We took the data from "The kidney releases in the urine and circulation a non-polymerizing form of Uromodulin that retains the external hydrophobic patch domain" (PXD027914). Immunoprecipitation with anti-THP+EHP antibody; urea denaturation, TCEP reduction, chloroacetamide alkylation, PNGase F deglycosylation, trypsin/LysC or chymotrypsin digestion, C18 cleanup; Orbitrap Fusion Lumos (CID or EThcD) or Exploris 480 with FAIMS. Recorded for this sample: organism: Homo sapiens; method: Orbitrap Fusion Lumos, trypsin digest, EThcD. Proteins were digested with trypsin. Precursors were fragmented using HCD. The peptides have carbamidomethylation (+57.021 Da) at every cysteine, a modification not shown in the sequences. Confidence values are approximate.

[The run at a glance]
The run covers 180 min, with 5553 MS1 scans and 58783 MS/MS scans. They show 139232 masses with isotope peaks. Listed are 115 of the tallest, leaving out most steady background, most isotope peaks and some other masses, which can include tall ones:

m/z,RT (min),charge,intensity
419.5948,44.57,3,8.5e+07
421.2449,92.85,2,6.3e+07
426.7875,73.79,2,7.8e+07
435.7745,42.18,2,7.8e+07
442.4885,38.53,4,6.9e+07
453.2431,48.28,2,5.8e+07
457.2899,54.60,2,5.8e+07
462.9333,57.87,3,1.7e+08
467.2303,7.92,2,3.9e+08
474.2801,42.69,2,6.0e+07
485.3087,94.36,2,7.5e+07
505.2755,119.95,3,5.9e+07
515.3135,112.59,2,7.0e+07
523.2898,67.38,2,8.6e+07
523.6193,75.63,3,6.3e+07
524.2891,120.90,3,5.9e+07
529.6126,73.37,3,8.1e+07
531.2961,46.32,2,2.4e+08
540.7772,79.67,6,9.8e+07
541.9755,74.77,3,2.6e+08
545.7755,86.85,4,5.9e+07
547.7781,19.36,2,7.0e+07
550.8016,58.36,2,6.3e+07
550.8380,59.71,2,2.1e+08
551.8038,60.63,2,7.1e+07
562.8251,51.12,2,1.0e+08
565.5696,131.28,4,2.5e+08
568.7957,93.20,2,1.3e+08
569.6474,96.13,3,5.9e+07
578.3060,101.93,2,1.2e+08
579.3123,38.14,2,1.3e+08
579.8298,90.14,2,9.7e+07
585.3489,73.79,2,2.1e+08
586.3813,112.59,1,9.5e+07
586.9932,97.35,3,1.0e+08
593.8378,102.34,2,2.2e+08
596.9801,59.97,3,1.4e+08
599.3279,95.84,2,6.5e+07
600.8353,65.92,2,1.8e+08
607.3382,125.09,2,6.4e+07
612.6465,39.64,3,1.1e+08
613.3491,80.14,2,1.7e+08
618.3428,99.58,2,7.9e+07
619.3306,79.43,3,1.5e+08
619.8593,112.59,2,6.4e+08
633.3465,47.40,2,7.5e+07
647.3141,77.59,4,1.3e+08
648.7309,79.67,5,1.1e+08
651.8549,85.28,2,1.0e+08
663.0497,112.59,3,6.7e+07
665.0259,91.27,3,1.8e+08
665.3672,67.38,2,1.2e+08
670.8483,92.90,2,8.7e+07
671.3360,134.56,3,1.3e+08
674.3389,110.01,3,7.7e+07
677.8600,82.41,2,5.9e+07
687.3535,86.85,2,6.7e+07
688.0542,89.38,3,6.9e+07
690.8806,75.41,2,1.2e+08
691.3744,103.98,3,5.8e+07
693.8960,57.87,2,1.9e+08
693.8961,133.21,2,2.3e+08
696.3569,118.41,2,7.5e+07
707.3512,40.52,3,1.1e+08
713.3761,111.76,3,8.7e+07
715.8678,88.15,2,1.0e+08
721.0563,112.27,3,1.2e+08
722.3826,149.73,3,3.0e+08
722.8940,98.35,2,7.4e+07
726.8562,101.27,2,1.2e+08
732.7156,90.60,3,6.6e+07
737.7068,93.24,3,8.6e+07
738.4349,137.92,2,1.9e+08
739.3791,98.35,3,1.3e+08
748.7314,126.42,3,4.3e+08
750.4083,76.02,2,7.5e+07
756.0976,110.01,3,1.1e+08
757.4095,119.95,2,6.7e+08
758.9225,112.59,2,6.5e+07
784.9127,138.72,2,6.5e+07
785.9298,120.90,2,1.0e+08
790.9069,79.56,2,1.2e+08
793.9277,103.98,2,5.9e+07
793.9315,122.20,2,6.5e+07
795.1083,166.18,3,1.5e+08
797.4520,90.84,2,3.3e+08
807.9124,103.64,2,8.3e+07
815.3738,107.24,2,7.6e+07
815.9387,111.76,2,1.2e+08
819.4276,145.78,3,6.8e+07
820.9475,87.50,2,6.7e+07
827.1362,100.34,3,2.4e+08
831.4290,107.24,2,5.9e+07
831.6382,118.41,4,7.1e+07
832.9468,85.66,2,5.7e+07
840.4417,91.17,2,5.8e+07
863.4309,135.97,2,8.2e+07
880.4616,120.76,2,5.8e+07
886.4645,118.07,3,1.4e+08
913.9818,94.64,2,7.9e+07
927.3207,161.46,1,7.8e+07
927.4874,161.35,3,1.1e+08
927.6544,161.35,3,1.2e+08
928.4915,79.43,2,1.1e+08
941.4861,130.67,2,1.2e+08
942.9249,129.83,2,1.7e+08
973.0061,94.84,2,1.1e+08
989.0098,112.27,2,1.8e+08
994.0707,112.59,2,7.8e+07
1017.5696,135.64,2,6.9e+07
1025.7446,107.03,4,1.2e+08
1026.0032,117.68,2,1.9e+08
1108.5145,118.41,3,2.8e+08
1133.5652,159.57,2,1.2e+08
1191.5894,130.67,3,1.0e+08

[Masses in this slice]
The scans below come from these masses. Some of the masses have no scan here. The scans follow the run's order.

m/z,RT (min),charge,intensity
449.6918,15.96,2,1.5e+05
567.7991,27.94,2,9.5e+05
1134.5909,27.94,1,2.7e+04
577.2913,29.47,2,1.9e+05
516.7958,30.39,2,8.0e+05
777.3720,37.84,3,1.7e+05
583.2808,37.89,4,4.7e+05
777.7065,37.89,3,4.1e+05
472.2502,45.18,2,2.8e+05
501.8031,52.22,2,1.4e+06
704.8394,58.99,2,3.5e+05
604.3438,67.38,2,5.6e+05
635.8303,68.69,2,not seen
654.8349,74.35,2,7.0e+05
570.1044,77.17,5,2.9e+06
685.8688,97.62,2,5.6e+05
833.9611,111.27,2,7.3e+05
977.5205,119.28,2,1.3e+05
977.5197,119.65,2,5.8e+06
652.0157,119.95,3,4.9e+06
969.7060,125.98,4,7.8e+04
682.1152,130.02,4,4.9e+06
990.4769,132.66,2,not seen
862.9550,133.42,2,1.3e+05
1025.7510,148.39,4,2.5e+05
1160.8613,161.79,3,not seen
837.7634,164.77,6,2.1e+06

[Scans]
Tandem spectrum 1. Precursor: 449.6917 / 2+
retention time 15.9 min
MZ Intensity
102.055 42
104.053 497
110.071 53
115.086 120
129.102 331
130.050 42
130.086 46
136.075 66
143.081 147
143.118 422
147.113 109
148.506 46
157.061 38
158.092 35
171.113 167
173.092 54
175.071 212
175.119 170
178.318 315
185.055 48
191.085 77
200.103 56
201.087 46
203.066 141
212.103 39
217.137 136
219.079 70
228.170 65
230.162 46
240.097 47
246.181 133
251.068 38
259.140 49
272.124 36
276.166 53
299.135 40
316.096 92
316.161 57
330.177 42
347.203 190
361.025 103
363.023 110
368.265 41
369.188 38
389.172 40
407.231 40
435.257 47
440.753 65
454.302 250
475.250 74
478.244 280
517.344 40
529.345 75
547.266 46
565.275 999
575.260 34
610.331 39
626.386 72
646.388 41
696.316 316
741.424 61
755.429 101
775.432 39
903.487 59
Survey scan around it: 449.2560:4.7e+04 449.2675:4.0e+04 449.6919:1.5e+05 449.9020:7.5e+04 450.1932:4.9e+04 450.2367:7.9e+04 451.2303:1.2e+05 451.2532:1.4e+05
Best hit: DSMSMATR [99%]
Marked peaks: 175.119: y1 | 276.166: y2 | 347.203: y3 | 478.244: y4 | 565.275: y5 | 696.316: y6 | 203.066: b2 | 158.092: y1-NH3 | 259.140: y2-NH3 | 330.177: y3-NH3 | 547.266: y5-H2O | 185.055: b2-H2O | 316.096: b3-H2O | 175.071: a2 | 173.092: int AT | 191.085: int SM-CO | 219.079: int SM | 104.053: imm M
Likely interfering peptide: AAEATPPIK (2+), giving 143.081: b2 | 147.113: y1 | 272.124: b3 | 454.302: y4 | 626.386: y6 | 755.429: y7

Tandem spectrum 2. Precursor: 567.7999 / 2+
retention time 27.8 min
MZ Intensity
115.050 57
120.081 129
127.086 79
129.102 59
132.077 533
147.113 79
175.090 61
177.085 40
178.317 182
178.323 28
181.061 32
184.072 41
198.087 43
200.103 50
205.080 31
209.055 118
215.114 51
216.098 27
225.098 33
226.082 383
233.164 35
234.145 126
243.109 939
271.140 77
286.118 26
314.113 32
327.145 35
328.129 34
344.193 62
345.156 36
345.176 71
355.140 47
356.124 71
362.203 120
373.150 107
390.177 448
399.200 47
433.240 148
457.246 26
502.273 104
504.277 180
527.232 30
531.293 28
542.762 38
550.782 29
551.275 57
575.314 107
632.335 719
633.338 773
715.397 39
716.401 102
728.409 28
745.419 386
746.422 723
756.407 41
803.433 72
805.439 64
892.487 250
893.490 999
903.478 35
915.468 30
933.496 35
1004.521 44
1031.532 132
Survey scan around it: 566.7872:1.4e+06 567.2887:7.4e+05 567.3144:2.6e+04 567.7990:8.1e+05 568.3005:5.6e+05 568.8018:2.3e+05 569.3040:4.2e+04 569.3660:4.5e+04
Best hit: NQFLGAAAQSK [99%]
Marked peaks: 147.113: y1 | 234.145: y2 | 362.203: y3 | 433.240: y4 | 504.277: y5 | 575.314: y6 | 632.335: y7 | 745.419: y8 | 892.487: y9 | 243.109: b2 | 390.177: b3 | 129.102: y1-H2O | 344.193: y3-H2O | 345.176: y3-NH3 | 225.098: b2-H2O | 226.082: b2-NH3 | 373.150: b3-NH3 | 215.114: a2 | 198.087: int QS-H2O | 200.103: int AQ | 216.098: int QS | 271.140: int AAQ | 120.081: imm F

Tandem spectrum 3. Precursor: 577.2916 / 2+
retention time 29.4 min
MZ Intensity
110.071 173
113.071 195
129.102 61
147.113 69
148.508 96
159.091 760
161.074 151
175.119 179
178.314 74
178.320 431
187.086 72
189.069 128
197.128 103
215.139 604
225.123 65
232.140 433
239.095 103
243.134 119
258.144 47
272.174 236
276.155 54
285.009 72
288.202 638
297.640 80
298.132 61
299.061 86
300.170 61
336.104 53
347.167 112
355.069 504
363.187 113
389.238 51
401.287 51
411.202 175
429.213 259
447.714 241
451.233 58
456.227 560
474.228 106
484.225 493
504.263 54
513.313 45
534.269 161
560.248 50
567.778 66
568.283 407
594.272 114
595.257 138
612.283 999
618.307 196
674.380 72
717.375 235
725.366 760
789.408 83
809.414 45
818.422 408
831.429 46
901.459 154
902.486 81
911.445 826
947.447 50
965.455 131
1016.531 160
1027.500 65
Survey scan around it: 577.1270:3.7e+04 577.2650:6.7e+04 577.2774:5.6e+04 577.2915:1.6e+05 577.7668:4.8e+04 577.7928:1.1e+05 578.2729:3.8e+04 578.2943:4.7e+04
Best hit: EIWIQHDGR [70%]; alternatively ELWIQHDGR [30%]
I/L variants: identical fragment masses.
Marked peaks under the best match: 175.119: y1 | 232.140: y2 | 347.167: y3 | 484.225: y4 | 612.283: y5 | 725.366: y6 | 363.187: y6 2+ | 911.445: y7 | 456.227: y7 2+ | 243.134: b2 | 429.213: b3 | 594.272: y5-H2O | 595.257: y5-NH3 | 297.640: y5-H2O 2+ | 298.132: y5-NH3 2+ | 447.714: y7-NH3 2+ | 225.123: b2-H2O | 411.202: b3-H2O | 789.408: b6-H2O | 215.139: a2 | 568.283: precursor-H2O 2+ | 272.174: int IW-CO | 300.170: int IW | 110.071: imm H | 159.091: imm W

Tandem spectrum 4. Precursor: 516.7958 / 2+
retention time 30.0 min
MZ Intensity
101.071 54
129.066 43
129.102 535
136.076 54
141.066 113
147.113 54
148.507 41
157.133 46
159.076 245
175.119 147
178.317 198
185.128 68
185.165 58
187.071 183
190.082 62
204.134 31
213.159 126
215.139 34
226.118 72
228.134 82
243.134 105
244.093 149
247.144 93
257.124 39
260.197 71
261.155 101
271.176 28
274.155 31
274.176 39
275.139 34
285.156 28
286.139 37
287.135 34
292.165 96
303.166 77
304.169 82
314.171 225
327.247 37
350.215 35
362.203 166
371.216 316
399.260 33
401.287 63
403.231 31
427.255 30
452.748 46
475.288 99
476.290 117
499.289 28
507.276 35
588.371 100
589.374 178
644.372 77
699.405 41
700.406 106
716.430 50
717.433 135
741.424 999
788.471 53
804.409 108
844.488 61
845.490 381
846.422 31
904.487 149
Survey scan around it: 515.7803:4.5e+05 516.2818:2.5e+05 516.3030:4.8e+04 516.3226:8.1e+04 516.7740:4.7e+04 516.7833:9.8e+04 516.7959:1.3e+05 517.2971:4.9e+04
Best hit: KYPQILDR [80%]
Marked peaks: 175.119: y1 | 403.231: y3 | 644.372: y5 | 741.424: y6 | 371.216: y6 2+ | 904.487: y7 | 452.748: y7 2+ | 292.165: b2 | 499.289: y4-NH3 | 274.155: b2-H2O | 275.139: b2-NH3 | 101.071: imm Q | 136.076: imm Y
Likely interfering peptide: GEGAQLLTGGK (2+), giving 147.113: y1 | 187.071: b2 | 204.134: y2 | 244.093: b3 | 261.155: y3 | 362.203: y4 | 475.288: y5 | 588.371: y6 | 716.430: y7 | 844.488: y9

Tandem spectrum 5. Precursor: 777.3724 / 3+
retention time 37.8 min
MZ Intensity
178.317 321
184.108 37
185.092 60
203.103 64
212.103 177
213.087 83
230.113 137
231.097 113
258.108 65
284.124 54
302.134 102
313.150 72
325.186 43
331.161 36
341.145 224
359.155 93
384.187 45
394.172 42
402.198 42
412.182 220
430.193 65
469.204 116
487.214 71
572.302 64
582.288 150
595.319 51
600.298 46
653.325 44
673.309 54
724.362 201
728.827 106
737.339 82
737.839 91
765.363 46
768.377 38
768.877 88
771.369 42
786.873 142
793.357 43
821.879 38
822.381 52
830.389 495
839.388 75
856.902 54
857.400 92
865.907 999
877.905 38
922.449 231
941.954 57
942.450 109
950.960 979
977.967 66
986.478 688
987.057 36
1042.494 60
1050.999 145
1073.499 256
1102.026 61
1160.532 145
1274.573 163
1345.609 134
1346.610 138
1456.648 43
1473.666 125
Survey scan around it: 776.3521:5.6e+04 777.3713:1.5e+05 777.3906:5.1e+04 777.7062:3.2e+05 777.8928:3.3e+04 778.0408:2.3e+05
Best hit: GATEAGIASVQANSPHDERYEK [99%]
Marked peaks: 595.319: y4 | 724.362: y5 | 839.388: y6 | 1073.499: y8 | 1160.532: y9 | 1274.573: y10 | 1345.609: y11 | 673.309: y11 2+ | 1473.666: y12 | 737.339: y12 2+ | 786.873: y13 2+ | 830.389: y14 2+ | 865.907: y15 2+ | 922.449: y16 2+ | 950.960: y17 2+ | 986.478: y18 2+ | 1050.999: y19 2+ | 230.113: b3 | 359.155: b4 | 430.193: b5 | 487.214: b6 | 600.298: b7 | 1456.648: y12-NH3 | 728.827: y12-NH3 2+ | 821.879: y14-NH3 2+ | 856.902: y15-H2O 2+ | 857.400: y15-NH3 2+ | 941.954: y17-H2O 2+ | 942.450: y17-NH3 2+ | 977.967: y18-NH3 2+ | 1042.494: y19-NH3 2+ | 212.103: b3-H2O | 341.145: b4-H2O | 412.182: b5-H2O | 469.204: b6-H2O | 582.288: b7-H2O | 653.325: b8-H2O | 331.161: a4 | 402.198: a5 | 572.302: a7 | 771.369: precursor-H2O 3+ | 185.092: int SP | 203.103: int TE-CO | 213.087: int TE-H2O | 231.097: int TE | 258.108: int EAG | 284.124: int ATE-H2O | 302.134: int ATE | 737.839: y12 2+ isotope | 822.381: y14-NH3 2+ isotope | 1346.610: y11 isotope

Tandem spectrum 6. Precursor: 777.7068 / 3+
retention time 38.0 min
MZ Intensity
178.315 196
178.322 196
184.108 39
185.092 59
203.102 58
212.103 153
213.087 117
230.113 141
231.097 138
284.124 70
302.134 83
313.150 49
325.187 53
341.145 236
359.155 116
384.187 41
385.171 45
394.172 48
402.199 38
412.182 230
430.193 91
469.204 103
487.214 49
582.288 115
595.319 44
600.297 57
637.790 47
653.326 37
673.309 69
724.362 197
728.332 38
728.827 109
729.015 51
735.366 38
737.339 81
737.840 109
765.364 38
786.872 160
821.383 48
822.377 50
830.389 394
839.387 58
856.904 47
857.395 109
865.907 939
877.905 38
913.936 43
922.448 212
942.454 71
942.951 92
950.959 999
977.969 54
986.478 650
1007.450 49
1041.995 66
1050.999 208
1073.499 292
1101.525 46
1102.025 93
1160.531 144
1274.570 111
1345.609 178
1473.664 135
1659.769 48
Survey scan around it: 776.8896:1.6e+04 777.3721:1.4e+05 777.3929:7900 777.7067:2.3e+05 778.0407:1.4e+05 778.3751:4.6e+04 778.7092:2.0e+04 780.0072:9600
Best hit: GATEAGIASVQANSPHDERYEK picked at isotope +1 [99%]
Marked peaks: 595.319: y4 | 724.362: y5 | 839.387: y6 | 1073.499: y8 | 1160.531: y9 | 1274.570: y10 | 637.790: y10 2+ | 1345.609: y11 | 673.309: y11 2+ | 1473.664: y12 | 737.339: y12 2+ | 786.872: y13 2+ | 1659.769: y14 | 830.389: y14 2+ | 865.907: y15 2+ | 922.448: y16 2+ | 950.959: y17 2+ | 986.478: y18 2+ | 1050.999: y19 2+ | 1101.525: y20 2+ | 230.113: b3 | 359.155: b4 | 430.193: b5 | 487.214: b6 | 600.297: b7 | 821.383: y6-H2O | 728.332: y12-H2O 2+ | 728.827: y12-NH3 2+ | 856.904: y15-H2O 2+ | 857.395: y15-NH3 2+ | 913.936: y16-NH3 2+ | 942.454: y17-NH3 2+ | 977.969: y18-NH3 2+ | 1041.995: y19-H2O 2+ | 212.103: b3-H2O | 341.145: b4-H2O | 412.182: b5-H2O | 469.204: b6-H2O | 582.288: b7-H2O | 653.326: b8-H2O | 402.199: a5 | 185.092: int SP | 203.102: int TE-CO | 213.087: int TE-H2O | 231.097: int TE | 284.124: int ATE-H2O | 302.134: int ATE | 737.840: y12 2+ isotope | 942.951: y17-NH3 2+ isotope | 1102.025: y20 2+ isotope

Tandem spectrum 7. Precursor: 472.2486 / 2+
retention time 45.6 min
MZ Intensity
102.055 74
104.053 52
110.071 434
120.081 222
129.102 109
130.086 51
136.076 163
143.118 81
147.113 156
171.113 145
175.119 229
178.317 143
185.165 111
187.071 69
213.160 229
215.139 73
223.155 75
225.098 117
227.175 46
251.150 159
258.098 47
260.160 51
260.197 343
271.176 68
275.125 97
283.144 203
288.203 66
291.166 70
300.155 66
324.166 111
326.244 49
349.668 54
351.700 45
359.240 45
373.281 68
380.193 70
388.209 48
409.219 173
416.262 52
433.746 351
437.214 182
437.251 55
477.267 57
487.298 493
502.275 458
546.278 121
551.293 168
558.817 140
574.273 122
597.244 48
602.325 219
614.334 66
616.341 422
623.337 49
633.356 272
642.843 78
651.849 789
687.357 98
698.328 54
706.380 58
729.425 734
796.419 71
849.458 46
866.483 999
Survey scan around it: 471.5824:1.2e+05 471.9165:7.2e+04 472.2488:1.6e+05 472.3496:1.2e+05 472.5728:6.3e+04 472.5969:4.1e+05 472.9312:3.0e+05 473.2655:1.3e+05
Best hit: FYGVSVSGK [85%]
Marked peaks: 147.113: y1 | 291.166: y3 | 477.267: y5 | 633.356: y7 | 796.419: y8 | 129.102: y1-H2O | 130.086: y1-NH3 | 283.144: a2 | 120.081: imm F | 136.076: imm Y

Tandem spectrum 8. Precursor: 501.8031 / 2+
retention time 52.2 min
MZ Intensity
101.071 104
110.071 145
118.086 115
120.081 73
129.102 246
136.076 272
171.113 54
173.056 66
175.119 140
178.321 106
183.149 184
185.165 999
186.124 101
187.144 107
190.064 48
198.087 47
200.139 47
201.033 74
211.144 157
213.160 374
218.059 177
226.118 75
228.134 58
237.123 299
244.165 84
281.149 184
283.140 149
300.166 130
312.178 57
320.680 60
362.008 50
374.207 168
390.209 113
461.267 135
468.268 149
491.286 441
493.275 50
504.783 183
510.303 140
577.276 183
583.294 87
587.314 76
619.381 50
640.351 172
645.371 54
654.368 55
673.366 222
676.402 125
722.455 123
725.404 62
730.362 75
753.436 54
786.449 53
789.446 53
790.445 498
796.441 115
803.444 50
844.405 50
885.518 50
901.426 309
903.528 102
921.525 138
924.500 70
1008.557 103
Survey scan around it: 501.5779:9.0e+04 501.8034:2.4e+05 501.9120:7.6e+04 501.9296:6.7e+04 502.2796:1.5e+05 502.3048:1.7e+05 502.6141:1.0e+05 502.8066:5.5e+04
Best hit: VLNGKPLYV [99%]
Marked peaks: 118.086: y1 | 281.149: y2 | 491.286: y4 | 619.381: y5 | 676.402: y6 | 790.445: y7 | 903.528: y8 | 213.160: b2 | 722.455: b7 | 885.518: b8 | 185.165: a2 | 300.166: int NGK | 374.207: int PLY | 136.076: imm Y

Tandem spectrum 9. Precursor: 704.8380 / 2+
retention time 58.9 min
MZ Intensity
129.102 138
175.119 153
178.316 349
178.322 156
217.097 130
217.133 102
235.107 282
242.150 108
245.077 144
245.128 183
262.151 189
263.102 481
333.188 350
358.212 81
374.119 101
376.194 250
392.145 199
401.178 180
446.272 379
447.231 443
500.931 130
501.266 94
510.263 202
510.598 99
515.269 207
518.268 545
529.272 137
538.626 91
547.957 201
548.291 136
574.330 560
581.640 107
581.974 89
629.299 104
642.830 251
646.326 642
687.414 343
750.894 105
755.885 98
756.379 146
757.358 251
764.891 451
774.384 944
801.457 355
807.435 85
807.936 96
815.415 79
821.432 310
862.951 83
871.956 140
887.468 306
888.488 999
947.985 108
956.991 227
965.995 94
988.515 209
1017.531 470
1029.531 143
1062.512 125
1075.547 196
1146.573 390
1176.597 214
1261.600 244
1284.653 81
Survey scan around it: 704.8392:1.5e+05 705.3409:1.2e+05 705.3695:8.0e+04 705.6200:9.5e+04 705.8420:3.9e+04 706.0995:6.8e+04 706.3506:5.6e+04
Best hit: FDEESNLQLASR [99%]
Marked peaks: 175.119: y1 | 262.151: y2 | 333.188: y3 | 446.272: y4 | 574.330: y5 | 687.414: y6 | 801.457: y7 | 888.488: y8 | 1017.531: y9 | 1146.573: y10 | 1261.600: y11 | 263.102: b2 | 392.145: b3 | 235.107: a2 | 374.119: int DEE
Likely interfering peptide: REDKPTSSKPSAPFITSTLQQAASNR (4+), giving 376.194: y3 | 401.178: b3 | 447.231: y4 | 518.268: y5 | 529.272: b4 | 646.326: y6 | 774.384: y7 | 887.468: y8 | 988.515: y9 | 1029.531: b9 | 1075.547: y10 | 1176.597: y11 | 1284.653: b12

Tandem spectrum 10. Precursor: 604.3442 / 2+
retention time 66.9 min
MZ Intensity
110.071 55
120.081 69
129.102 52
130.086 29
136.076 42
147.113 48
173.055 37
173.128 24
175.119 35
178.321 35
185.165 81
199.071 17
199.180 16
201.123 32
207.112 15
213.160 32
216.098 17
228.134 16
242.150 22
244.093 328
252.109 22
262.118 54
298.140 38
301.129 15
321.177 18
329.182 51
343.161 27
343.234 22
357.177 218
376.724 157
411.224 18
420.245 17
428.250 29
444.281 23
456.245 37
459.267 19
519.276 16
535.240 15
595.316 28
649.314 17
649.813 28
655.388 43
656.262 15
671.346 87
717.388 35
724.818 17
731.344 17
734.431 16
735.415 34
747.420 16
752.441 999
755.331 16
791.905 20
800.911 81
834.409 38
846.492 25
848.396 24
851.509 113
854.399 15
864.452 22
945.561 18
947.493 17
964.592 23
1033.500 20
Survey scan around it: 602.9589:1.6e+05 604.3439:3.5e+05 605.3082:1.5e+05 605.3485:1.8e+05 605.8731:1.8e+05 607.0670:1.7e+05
Best hit: DGALVPPANVVR [99%]
Marked peaks: 175.119: y1 | 655.388: y6 | 752.441: y7 | 376.724: y7 2+ | 851.509: y8 | 964.592: y9 | 173.055: b2 | 244.093: b3 | 357.177: b4 | 456.245: b5 | 735.415: y7-NH3 | 216.098: a3 | 329.182: a4 | 428.250: a5 | 185.165: int LV-CO | 213.160: int LV | 242.150: int GAL

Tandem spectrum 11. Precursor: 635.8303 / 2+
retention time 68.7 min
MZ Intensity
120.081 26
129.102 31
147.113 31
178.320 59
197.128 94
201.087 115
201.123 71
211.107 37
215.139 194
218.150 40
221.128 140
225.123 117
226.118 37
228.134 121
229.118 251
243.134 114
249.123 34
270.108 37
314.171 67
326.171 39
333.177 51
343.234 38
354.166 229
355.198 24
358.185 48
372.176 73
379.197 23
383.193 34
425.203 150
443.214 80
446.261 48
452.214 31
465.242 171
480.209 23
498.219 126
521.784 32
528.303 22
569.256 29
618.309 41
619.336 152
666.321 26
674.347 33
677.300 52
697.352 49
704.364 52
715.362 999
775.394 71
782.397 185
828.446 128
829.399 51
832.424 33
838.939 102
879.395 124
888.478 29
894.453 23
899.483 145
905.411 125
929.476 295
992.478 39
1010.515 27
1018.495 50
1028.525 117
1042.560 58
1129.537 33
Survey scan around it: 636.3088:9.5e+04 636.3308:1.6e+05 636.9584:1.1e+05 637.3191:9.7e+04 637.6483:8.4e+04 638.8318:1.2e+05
Best hit: ELEALPGDIDAK [99%]
Marked peaks: 147.113: y1 | 218.150: y2 | 333.177: y3 | 446.261: y4 | 618.309: y6 | 715.362: y7 | 358.185: y7 2+ | 828.446: y8 | 899.483: y9 | 1028.525: y10 | 243.134: b2 | 372.176: b3 | 443.214: b4 | 129.102: y1-H2O | 201.123: y2-NH3 | 697.352: y7-H2O | 1010.515: y10-H2O | 225.123: b2-H2O | 354.166: b3-H2O | 425.203: b4-H2O | 215.139: a2 | 201.087: int EA | 229.118: int DI | 270.108: int PGD | 314.171: int LEA | 383.193: int LPGD | 498.219: int PGDID | 569.256: int PGDIDA

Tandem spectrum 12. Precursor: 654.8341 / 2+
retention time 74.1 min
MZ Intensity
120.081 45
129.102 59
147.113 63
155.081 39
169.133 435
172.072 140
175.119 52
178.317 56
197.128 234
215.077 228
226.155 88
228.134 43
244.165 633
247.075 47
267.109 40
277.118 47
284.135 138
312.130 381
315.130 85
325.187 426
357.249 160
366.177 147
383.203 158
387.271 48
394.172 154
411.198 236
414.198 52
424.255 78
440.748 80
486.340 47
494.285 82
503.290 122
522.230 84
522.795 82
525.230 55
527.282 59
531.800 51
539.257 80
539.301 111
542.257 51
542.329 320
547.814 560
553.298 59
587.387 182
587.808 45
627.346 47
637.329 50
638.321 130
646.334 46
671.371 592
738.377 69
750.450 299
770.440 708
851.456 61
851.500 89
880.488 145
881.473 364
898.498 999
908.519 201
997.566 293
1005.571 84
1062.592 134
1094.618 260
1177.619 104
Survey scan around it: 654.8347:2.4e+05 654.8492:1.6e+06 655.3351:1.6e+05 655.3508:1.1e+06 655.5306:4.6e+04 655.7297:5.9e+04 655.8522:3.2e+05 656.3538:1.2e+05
Best hit: MDGPGTYTVVLR [99%]
Marked peaks: 175.119: y1 | 387.271: y3 | 486.340: y4 | 587.387: y5 | 750.450: y6 | 851.500: y7 | 908.519: y8 | 1005.571: y9 | 503.290: y9 2+ | 1062.592: y10 | 531.800: y10 2+ | 1177.619: y11 | 247.075: b2 | 494.285: y9-H2O 2+ | 522.795: y10-H2O 2+

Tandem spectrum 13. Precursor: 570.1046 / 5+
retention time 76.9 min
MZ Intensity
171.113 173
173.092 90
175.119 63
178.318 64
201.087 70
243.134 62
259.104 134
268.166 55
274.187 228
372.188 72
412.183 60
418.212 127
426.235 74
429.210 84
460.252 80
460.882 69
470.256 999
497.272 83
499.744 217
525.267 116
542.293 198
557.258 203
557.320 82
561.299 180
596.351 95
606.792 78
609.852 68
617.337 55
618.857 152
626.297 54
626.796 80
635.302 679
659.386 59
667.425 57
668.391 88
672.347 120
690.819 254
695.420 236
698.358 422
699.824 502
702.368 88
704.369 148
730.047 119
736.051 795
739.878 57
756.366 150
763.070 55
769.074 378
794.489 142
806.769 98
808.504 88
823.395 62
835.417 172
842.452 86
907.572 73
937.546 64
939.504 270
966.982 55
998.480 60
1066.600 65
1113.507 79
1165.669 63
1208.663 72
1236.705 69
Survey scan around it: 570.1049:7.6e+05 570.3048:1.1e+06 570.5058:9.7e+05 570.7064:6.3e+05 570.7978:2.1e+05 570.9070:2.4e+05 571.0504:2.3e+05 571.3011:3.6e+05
Best hit: VASGNLVTARPIGVLEGVDYHHTGEVR [99%]
Marked peaks: 175.119: y1 | 274.187: y2 | 460.252: y4 | 561.299: y5 | 698.358: y6 | 835.417: y7 | 418.212: y7 2+ | 998.480: y8 | 499.744: y8 2+ | 1113.507: y9 | 557.258: y9 2+ | 606.792: y10 2+ | 635.302: y11 2+ | 699.824: y12 2+ | 756.366: y13 2+ | 702.368: y19 3+ | 736.051: y20 3+ | 769.074: y21 3+ | 806.769: y22 3+ | 171.113: b2 | 429.210: b5 | 542.293: b6 | 1066.600: b11 | 1236.705: b13 | 618.857: b13 2+ | 668.391: b14 2+ | 626.297: y11-H2O 2+ | 690.819: y12-H2O 2+ | 412.183: b5-NH3 | 525.267: b6-NH3 | 609.852: b13-H2O 2+ | 659.386: b14-H2O 2+ | 173.092: int TA | 243.134: int LE | 259.104: int SGN | 268.166: int PIG | 372.188: int SGNL | 626.796: y11-H2O 2+ isotope
Likely interfering peptide: AEPGIDWVPR (2+), giving 201.087: b2 | 557.320: y4 | 672.347: y5 | 842.452: y7 | 939.504: y8

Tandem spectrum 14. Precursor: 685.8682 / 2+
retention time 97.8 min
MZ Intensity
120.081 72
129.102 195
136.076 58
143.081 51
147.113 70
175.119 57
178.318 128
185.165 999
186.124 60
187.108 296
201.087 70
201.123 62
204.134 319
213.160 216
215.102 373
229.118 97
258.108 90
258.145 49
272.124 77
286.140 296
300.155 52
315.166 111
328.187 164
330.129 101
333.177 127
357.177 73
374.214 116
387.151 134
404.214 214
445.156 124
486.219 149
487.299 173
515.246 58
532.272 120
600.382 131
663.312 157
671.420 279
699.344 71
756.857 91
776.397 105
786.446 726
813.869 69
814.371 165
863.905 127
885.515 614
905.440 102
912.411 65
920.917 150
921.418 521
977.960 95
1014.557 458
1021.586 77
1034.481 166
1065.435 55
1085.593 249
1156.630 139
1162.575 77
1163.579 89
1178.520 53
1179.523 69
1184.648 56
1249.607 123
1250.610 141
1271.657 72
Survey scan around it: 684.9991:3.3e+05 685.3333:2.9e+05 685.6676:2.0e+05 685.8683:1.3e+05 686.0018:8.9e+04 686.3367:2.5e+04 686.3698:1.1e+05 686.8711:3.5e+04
Best hit: VDAAEVDALIQAR [99%]
Marked peaks: 175.119: y1 | 374.214: y3 | 487.299: y4 | 600.382: y5 | 671.420: y6 | 786.446: y7 | 885.515: y8 | 1014.557: y9 | 1085.593: y10 | 1156.630: y11 | 1271.657: y12 | 215.102: b2 | 286.140: b3 | 357.177: b4 | 486.219: b5 | 187.108: a2 | 258.145: a3 | 258.108: int DAA | 272.124: int AAE | 300.155: int AEV | 387.151: int DAAE

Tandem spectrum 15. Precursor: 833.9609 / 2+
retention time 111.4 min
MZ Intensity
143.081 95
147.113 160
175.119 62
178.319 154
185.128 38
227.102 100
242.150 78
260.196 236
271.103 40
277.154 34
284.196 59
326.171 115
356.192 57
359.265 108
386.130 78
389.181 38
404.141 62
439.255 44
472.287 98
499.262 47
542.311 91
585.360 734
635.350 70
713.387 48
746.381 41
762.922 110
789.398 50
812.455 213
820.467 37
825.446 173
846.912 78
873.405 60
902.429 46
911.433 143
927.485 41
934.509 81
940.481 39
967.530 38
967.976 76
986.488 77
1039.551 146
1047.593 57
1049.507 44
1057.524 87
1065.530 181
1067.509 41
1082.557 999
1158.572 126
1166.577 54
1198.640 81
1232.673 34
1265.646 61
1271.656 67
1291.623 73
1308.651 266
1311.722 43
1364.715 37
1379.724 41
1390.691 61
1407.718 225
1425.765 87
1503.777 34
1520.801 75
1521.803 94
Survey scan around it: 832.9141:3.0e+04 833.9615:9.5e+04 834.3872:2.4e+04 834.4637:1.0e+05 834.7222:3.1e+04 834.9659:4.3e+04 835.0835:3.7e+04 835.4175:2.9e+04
Best hit: [Carbamyl]-VVNIDNRLDPEVLK [90%]
Marked peaks: 147.113: y1 | 260.196: y2 | 359.265: y3 | 585.360: y5 | 542.311: y9 2+ | 1198.640: y10 | 1311.722: y11 | 1425.765: y12 | 713.387: y12 2+ | 762.922: y13 2+ | 143.081: b1 | 242.150: b2 | 356.192: b3 | 967.530: b8 | 1082.557: b9 | 1308.651: b11 | 1407.718: b12 | 1520.801: b13 | 1065.530: b9-NH3 | 1291.623: b11-NH3 | 1390.691: b12-NH3 | 1503.777: b13-NH3 | 1379.724: a12 | 825.446: precursor-NH3 2+ | 227.102: int PE | 326.171: int LDP | 439.255: int PEVL | 499.262: int IDNR | 1521.803: b13 isotope

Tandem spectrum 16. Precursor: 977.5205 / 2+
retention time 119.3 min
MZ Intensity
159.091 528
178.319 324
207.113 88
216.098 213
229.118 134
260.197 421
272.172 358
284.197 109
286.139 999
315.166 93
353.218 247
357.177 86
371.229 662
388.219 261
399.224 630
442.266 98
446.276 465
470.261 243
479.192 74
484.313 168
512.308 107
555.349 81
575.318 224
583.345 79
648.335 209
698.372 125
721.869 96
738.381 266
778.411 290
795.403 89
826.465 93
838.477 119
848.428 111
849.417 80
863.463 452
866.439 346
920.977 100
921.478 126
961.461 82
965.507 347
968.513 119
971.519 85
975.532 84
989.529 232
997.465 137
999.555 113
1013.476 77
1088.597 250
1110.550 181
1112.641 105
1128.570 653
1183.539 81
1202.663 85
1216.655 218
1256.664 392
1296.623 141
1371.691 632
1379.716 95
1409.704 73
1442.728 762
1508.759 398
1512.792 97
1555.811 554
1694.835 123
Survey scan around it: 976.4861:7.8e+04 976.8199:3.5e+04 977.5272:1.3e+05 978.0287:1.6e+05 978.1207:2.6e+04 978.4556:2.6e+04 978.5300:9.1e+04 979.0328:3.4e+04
Best hit: LDGILADKYVQYEWLK [99%]
Marked peaks: 260.197: y2 | 446.276: y3 | 575.318: y4 | 738.381: y5 | 866.439: y6 | 965.507: y7 | 1128.570: y8 | 1256.664: y9 | 1371.691: y10 | 1442.728: y11 | 721.869: y11 2+ | 1555.811: y12 | 778.411: y12 2+ | 863.463: y14 2+ | 920.977: y15 2+ | 229.118: b2 | 286.139: b3 | 399.224: b4 | 512.308: b5 | 583.345: b6 | 698.372: b7 | 826.465: b8 | 989.529: b9 | 1088.597: b10 | 1216.655: b11 | 1379.716: b12 | 1508.759: b13 | 1694.835: b14 | 848.428: y6-H2O | 849.417: y6-NH3 | 971.519: b9-H2O | 371.229: a4 | 484.313: a5 | 555.349: a6 | 968.513: precursor-H2O 2+ | 284.197: int GIL | 315.166: int ADK | 479.192: int YEW | 159.091: imm W | 921.478: y15 2+ isotope

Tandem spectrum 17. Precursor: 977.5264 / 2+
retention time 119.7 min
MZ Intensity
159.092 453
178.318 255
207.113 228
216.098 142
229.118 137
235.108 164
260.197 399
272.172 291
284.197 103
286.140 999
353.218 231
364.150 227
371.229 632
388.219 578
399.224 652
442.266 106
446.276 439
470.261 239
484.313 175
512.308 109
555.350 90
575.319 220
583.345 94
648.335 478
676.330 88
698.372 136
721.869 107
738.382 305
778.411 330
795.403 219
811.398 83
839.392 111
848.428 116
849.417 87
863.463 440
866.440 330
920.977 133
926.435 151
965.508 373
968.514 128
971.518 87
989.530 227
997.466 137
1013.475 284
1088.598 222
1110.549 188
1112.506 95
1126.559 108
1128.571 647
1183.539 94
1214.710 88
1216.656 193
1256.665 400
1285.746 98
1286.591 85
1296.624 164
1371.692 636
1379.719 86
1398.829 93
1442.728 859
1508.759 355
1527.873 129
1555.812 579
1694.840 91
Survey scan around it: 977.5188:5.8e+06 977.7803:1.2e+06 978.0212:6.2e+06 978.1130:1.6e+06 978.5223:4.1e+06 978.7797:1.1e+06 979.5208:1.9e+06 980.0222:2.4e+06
The same precursor as scan 16 and at about the same time. The peaks in common include that scan's y9, y10, y11, y11 2+, y12, y12 2+, y14 2+ and y15 2+.
Best hit: LDGILADKYVQYEWLK [90%]
Marked peaks: 260.197: y2 | 446.276: y3 | 575.319: y4 | 738.382: y5 | 866.440: y6 | 965.508: y7 | 1128.571: y8 | 1256.665: y9 | 1371.692: y10 | 1442.728: y11 | 721.869: y11 2+ | 1555.812: y12 | 778.411: y12 2+ | 863.463: y14 2+ | 920.977: y15 2+ | 229.118: b2 | 286.140: b3 | 399.224: b4 | 512.308: b5 | 583.345: b6 | 698.372: b7 | 989.530: b9 | 1088.598: b10 | 1216.656: b11 | 1379.719: b12 | 1508.759: b13 | 1694.840: b14 | 848.428: y6-H2O | 849.417: y6-NH3 | 971.518: b9-H2O | 371.229: a4 | 484.313: a5 | 555.350: a6 | 968.514: precursor-H2O 2+ | 284.197: int GIL | 159.092: imm W

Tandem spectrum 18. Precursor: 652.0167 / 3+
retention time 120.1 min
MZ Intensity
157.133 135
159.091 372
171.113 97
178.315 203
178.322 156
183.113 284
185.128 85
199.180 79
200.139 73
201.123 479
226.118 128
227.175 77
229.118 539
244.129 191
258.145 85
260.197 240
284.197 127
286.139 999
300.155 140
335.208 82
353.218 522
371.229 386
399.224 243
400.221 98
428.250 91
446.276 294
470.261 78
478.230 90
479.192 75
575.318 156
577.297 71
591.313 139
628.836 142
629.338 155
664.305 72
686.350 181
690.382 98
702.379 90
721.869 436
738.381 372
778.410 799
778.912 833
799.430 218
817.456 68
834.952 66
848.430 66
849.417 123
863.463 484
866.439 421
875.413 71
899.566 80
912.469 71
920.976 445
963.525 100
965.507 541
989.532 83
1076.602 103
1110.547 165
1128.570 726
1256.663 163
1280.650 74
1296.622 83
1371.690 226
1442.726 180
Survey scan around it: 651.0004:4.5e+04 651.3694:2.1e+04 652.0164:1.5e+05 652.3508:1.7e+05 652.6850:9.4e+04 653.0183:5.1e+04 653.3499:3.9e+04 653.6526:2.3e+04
Same neutral mass as scan 16, in a different charge state. The peaks in common include that scan's y8, y9, y10, y11, y11 2+, y12 2+, y14 2+ and y15 2+.
Best hit: LDGILADKYVQYEWLK [99%]
Marked peaks: 260.197: y2 | 446.276: y3 | 575.318: y4 | 738.381: y5 | 866.439: y6 | 965.507: y7 | 1128.570: y8 | 1256.663: y9 | 628.836: y9 2+ | 1371.690: y10 | 686.350: y10 2+ | 1442.726: y11 | 721.869: y11 2+ | 778.410: y12 2+ | 834.952: y13 2+ | 863.463: y14 2+ | 920.976: y15 2+ | 229.118: b2 | 286.139: b3 | 399.224: b4 | 989.532: b9 | 848.430: y6-H2O | 849.417: y6-NH3 | 912.469: y15-NH3 2+ | 201.123: a2 | 258.145: a3 | 371.229: a4 | 157.133: int LA-CO | 171.113: int GI | 185.128: int LA | 199.180: int IL-CO | 227.175: int IL | 244.129: int DK | 284.197: int GIL | 300.155: int LAD | 428.250: int LADK | 478.230: int ADKY | 479.192: int YEW | 159.091: imm W | 629.338: y9 2+ isotope | 778.912: y12 2+ isotope

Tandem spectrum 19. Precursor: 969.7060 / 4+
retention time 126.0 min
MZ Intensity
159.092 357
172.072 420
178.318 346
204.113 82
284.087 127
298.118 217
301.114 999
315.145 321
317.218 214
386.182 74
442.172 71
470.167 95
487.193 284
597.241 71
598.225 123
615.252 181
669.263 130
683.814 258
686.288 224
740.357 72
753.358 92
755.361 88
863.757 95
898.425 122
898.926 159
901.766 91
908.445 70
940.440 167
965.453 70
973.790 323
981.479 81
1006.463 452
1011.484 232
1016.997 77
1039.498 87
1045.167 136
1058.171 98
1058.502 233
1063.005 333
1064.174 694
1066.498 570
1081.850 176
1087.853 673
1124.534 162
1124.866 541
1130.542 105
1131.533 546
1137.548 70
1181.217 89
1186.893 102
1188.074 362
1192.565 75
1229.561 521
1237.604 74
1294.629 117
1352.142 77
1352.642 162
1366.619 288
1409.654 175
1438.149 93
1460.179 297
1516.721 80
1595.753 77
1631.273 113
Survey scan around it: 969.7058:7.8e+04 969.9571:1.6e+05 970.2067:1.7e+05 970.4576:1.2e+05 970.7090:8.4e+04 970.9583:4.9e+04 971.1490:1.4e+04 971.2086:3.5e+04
Best hit: NGEWQAGTLTDDNVLHISEGSTALHYGQQCFEGLK [99%]
Marked peaks: 317.218: y3 | 753.358: y6 | 1066.498: y9 | 1229.561: y10 | 1366.619: y11 | 683.814: y11 2+ | 740.357: y12 2+ | 898.425: y16 2+ | 1006.463: y18 2+ | 1063.005: y19 2+ | 1131.533: y20 2+ | 1188.074: y21 2+ | 1237.604: y22 2+ | 1294.629: y23 2+ | 1352.142: y24 2+ | 901.766: y24 3+ | 1409.654: y25 2+ | 1460.179: y26 2+ | 973.790: y26 3+ | 1516.721: y27 2+ | 1011.484: y27 3+ | 1045.167: y28 3+ | 1595.753: y29 2+ | 1064.174: y29 3+ | 1631.273: y30 2+ | 1087.853: y30 3+ | 1130.542: y31 3+ | 1192.565: y32 3+ | 172.072: b2 | 301.114: b3 | 487.193: b4 | 615.252: b5 | 686.288: b6 | 284.087: b3-NH3 | 470.167: b4-NH3 | 597.241: b5-H2O | 598.225: b5-NH3 | 669.263: b6-NH3 | 965.453: precursor-NH3 4+ | 315.145: int WQ | 386.182: int WQA | 159.092: imm W | 898.926: y16 2+ isotope | 1352.642: y24 2+ isotope

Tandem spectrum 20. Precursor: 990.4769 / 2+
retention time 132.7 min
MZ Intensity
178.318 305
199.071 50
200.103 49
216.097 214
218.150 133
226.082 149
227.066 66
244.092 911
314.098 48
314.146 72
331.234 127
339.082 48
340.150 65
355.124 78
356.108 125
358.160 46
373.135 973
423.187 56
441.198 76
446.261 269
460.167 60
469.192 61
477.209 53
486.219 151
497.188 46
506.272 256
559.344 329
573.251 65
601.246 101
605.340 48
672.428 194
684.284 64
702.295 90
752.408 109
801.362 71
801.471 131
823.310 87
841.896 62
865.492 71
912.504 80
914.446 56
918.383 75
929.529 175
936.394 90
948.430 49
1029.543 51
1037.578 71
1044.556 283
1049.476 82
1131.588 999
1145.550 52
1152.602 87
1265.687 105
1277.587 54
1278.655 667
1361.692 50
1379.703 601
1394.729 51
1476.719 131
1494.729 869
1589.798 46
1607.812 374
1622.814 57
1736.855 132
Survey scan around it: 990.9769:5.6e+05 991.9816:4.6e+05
Best hit: NEELDTFSDQEILDLAK [99%]
Marked peaks: 218.150: y2 | 331.234: y3 | 446.261: y4 | 559.344: y5 | 672.428: y6 | 801.471: y7 | 929.529: y8 | 1044.556: y9 | 1131.588: y10 | 1278.655: y11 | 1379.703: y12 | 1494.729: y13 | 1607.812: y14 | 1736.855: y15 | 244.092: b2 | 373.135: b3 | 486.219: b4 | 601.246: b5 | 702.295: b6 | 936.394: b8 | 912.504: y8-NH3 | 1361.692: y12-H2O | 1476.719: y13-H2O | 1589.798: y14-H2O | 226.082: b2-H2O | 227.066: b2-NH3 | 355.124: b3-H2O | 356.108: b3-NH3 | 469.192: b4-NH3 | 684.284: b6-H2O | 918.383: b8-H2O | 216.097: a2 | 573.251: a5 | 340.150: int ELD-H2O | 358.160: int ELD | 460.167: int SDQE

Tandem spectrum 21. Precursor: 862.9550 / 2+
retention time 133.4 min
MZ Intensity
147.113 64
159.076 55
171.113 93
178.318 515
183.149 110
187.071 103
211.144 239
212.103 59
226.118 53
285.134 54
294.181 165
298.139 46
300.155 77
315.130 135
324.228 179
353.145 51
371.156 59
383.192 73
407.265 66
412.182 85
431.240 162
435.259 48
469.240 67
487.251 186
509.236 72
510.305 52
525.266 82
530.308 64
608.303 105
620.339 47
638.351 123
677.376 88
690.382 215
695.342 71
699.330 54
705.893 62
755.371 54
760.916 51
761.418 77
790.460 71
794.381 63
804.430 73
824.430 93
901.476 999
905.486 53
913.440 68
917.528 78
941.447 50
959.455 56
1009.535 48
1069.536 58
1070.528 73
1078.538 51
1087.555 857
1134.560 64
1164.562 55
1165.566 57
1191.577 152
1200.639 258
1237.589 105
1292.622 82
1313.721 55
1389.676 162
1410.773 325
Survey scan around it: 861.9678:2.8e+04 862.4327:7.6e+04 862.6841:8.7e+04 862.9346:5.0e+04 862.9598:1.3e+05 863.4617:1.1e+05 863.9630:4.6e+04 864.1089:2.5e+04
Best hit: GEQPLIWPNPEAVFK [99%]
Marked peaks: 147.113: y1 | 294.181: y2 | 690.382: y6 | 804.430: y7 | 901.476: y8 | 1087.555: y9 | 1200.639: y10 | 1313.721: y11 | 1410.773: y12 | 705.893: y12 2+ | 187.071: b2 | 315.130: b3 | 412.182: b4 | 525.266: b5 | 638.351: b6 | 824.430: b7 | 1069.536: y9-H2O | 1070.528: y9-NH3 | 760.916: y13-H2O 2+ | 620.339: b6-H2O | 159.076: a2 | 171.113: int AV | 183.149: int PL-CO | 211.144: int PL | 212.103: int PN | 226.118: int QP | 298.139: int PEA | 300.155: int EAV | 324.228: int PLI | 509.236: int PNPEA | 510.305: int PLIW | 608.303: int PNPEAV | 761.418: y13-H2O 2+ isotope

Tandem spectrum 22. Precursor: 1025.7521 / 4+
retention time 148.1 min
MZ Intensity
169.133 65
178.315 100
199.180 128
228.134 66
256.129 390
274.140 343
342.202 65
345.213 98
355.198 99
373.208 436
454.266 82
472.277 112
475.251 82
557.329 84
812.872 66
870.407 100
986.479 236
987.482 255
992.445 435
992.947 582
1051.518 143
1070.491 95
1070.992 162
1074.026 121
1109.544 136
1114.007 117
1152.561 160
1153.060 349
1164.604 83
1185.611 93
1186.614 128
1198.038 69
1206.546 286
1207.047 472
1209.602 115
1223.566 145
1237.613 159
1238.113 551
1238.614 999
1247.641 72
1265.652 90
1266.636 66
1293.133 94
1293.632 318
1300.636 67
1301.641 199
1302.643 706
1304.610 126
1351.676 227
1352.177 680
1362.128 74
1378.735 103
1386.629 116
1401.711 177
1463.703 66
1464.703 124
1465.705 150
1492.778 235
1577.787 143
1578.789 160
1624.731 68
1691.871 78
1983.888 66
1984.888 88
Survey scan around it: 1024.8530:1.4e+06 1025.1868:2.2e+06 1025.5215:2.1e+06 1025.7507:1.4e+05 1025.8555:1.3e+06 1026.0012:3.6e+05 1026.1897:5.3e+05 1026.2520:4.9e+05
Best hit: LIDFADPAHALTINPVGQSGVPFDTHYGDQAQSYIEGR [90%]
Marked peaks: 1223.566: y11 | 1386.629: y12 | 1624.731: y14 | 812.872: y14 2+ | 1983.888: y17 | 992.445: y17 2+ | 1070.491: y19 2+ | 1114.007: y20 2+ | 1206.546: y22 2+ | 1304.610: y24 2+ | 342.202: b3 | 1051.518: b10 | 1164.604: b11 | 1265.652: b12 | 1378.735: b13 | 1492.778: b14 | 1198.038: y22-NH3 2+ | 1247.641: b12-H2O | 199.180: a2 | 992.947: y17 2+ isotope | 1070.992: y19 2+ isotope | 1207.047: y22 2+ isotope | 1984.888: y17 isotope

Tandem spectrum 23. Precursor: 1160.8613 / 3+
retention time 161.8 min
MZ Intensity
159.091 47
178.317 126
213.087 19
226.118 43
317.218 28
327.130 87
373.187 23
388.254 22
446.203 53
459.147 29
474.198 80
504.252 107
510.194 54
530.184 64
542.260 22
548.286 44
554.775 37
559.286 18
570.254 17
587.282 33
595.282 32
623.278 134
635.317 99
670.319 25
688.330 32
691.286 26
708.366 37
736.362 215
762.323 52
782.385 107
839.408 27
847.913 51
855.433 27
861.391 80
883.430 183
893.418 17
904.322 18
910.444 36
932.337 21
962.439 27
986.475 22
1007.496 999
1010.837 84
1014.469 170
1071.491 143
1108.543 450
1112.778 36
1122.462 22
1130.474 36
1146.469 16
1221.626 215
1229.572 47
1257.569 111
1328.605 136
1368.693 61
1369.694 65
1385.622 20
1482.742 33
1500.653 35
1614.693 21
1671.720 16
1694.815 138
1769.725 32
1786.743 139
Best hit: AGEHDLLFMGWAGDNGDPDNFLTPQFSCAAVK [75%]; alternatively AGEHDILFMGWAGDNGDPDNFLTPQFSCAAVK [25%]
I/L variants: identical fragment masses.
Marked peaks under the best match: 317.218: y3 | 388.254: y4 | 548.286: y5 | 635.317: y6 | 782.385: y7 | 910.444: y8 | 1007.496: y9 | 504.252: y9 2+ | 1108.543: y10 | 554.775: y10 2+ | 1221.626: y11 | 1368.693: y12 | 1482.742: y13 | 1694.815: y15 | 847.913: y15 2+ | 510.194: b5 | 623.278: b6 | 736.362: b7 | 883.430: b8 | 1014.469: b9 | 1071.491: b10 | 1257.569: b11 | 1328.605: b12 | 1385.622: b13 | 1500.653: b14 | 1614.693: b15 | 1671.720: b16 | 1786.743: b17 | 1130.474: b21 2+ | 893.418: y8-NH3 | 1769.725: b17-NH3 | 595.282: a6 | 708.366: a7 | 855.433: a8 | 986.475: a9 | 1229.572: a11 | 213.087: int DP | 226.118: int PQ | 327.130: int PDN | 373.187: int PQF | 474.198: int PDNF | 587.282: int PDNFL | 688.330: int PDNFLT | 691.286: int PQFSCA | 159.091: imm W | 1369.694: y12 isotope

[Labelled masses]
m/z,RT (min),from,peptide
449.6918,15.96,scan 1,DSMSMATR
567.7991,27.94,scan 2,NQFLGAAAQSK
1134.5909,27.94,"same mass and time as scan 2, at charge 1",NQFLGAAAQSK
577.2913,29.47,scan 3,EIWIQHDGR (I or L uncertain)
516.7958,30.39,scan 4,KYPQILDR (uncertain)
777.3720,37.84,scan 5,GATEAGIASVQANSPHDERYEK
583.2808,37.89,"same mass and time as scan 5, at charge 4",GATEAGIASVQANSPHDERYEK
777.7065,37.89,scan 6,GATEAGIASVQANSPHDERYEK picked at isotope +1
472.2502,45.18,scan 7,FYGVSVSGK
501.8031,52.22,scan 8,VLNGKPLYV
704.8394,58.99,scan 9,FDEESNLQLASR
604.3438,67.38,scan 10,DGALVPPANVVR
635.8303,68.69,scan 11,ELEALPGDIDAK
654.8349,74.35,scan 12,MDGPGTYTVVLR
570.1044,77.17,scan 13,VASGNLVTARPIGVLEGVDYHHTGEVR
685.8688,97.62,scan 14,VDAAEVDALIQAR
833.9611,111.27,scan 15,[Carbamyl]-VVNIDNRLDPEVLK
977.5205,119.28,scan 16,LDGILADKYVQYEWLK
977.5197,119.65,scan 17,LDGILADKYVQYEWLK
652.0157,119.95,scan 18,LDGILADKYVQYEWLK
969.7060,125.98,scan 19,NGEWQAGTLTDDNVLHISEGSTALHYGQQCFEGLK
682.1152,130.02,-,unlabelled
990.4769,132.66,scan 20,NEELDTFSDQEILDLAK
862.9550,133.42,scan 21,GEQPLIWPNPEAVFK
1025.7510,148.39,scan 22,LIDFADPAHALTINPVGQSGVPFDTHYGDQAQSYIEGR
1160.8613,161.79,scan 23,AGEHDLLFMGWAGDNGDPDNFLTPQFSCAAVK (I or L uncertain)
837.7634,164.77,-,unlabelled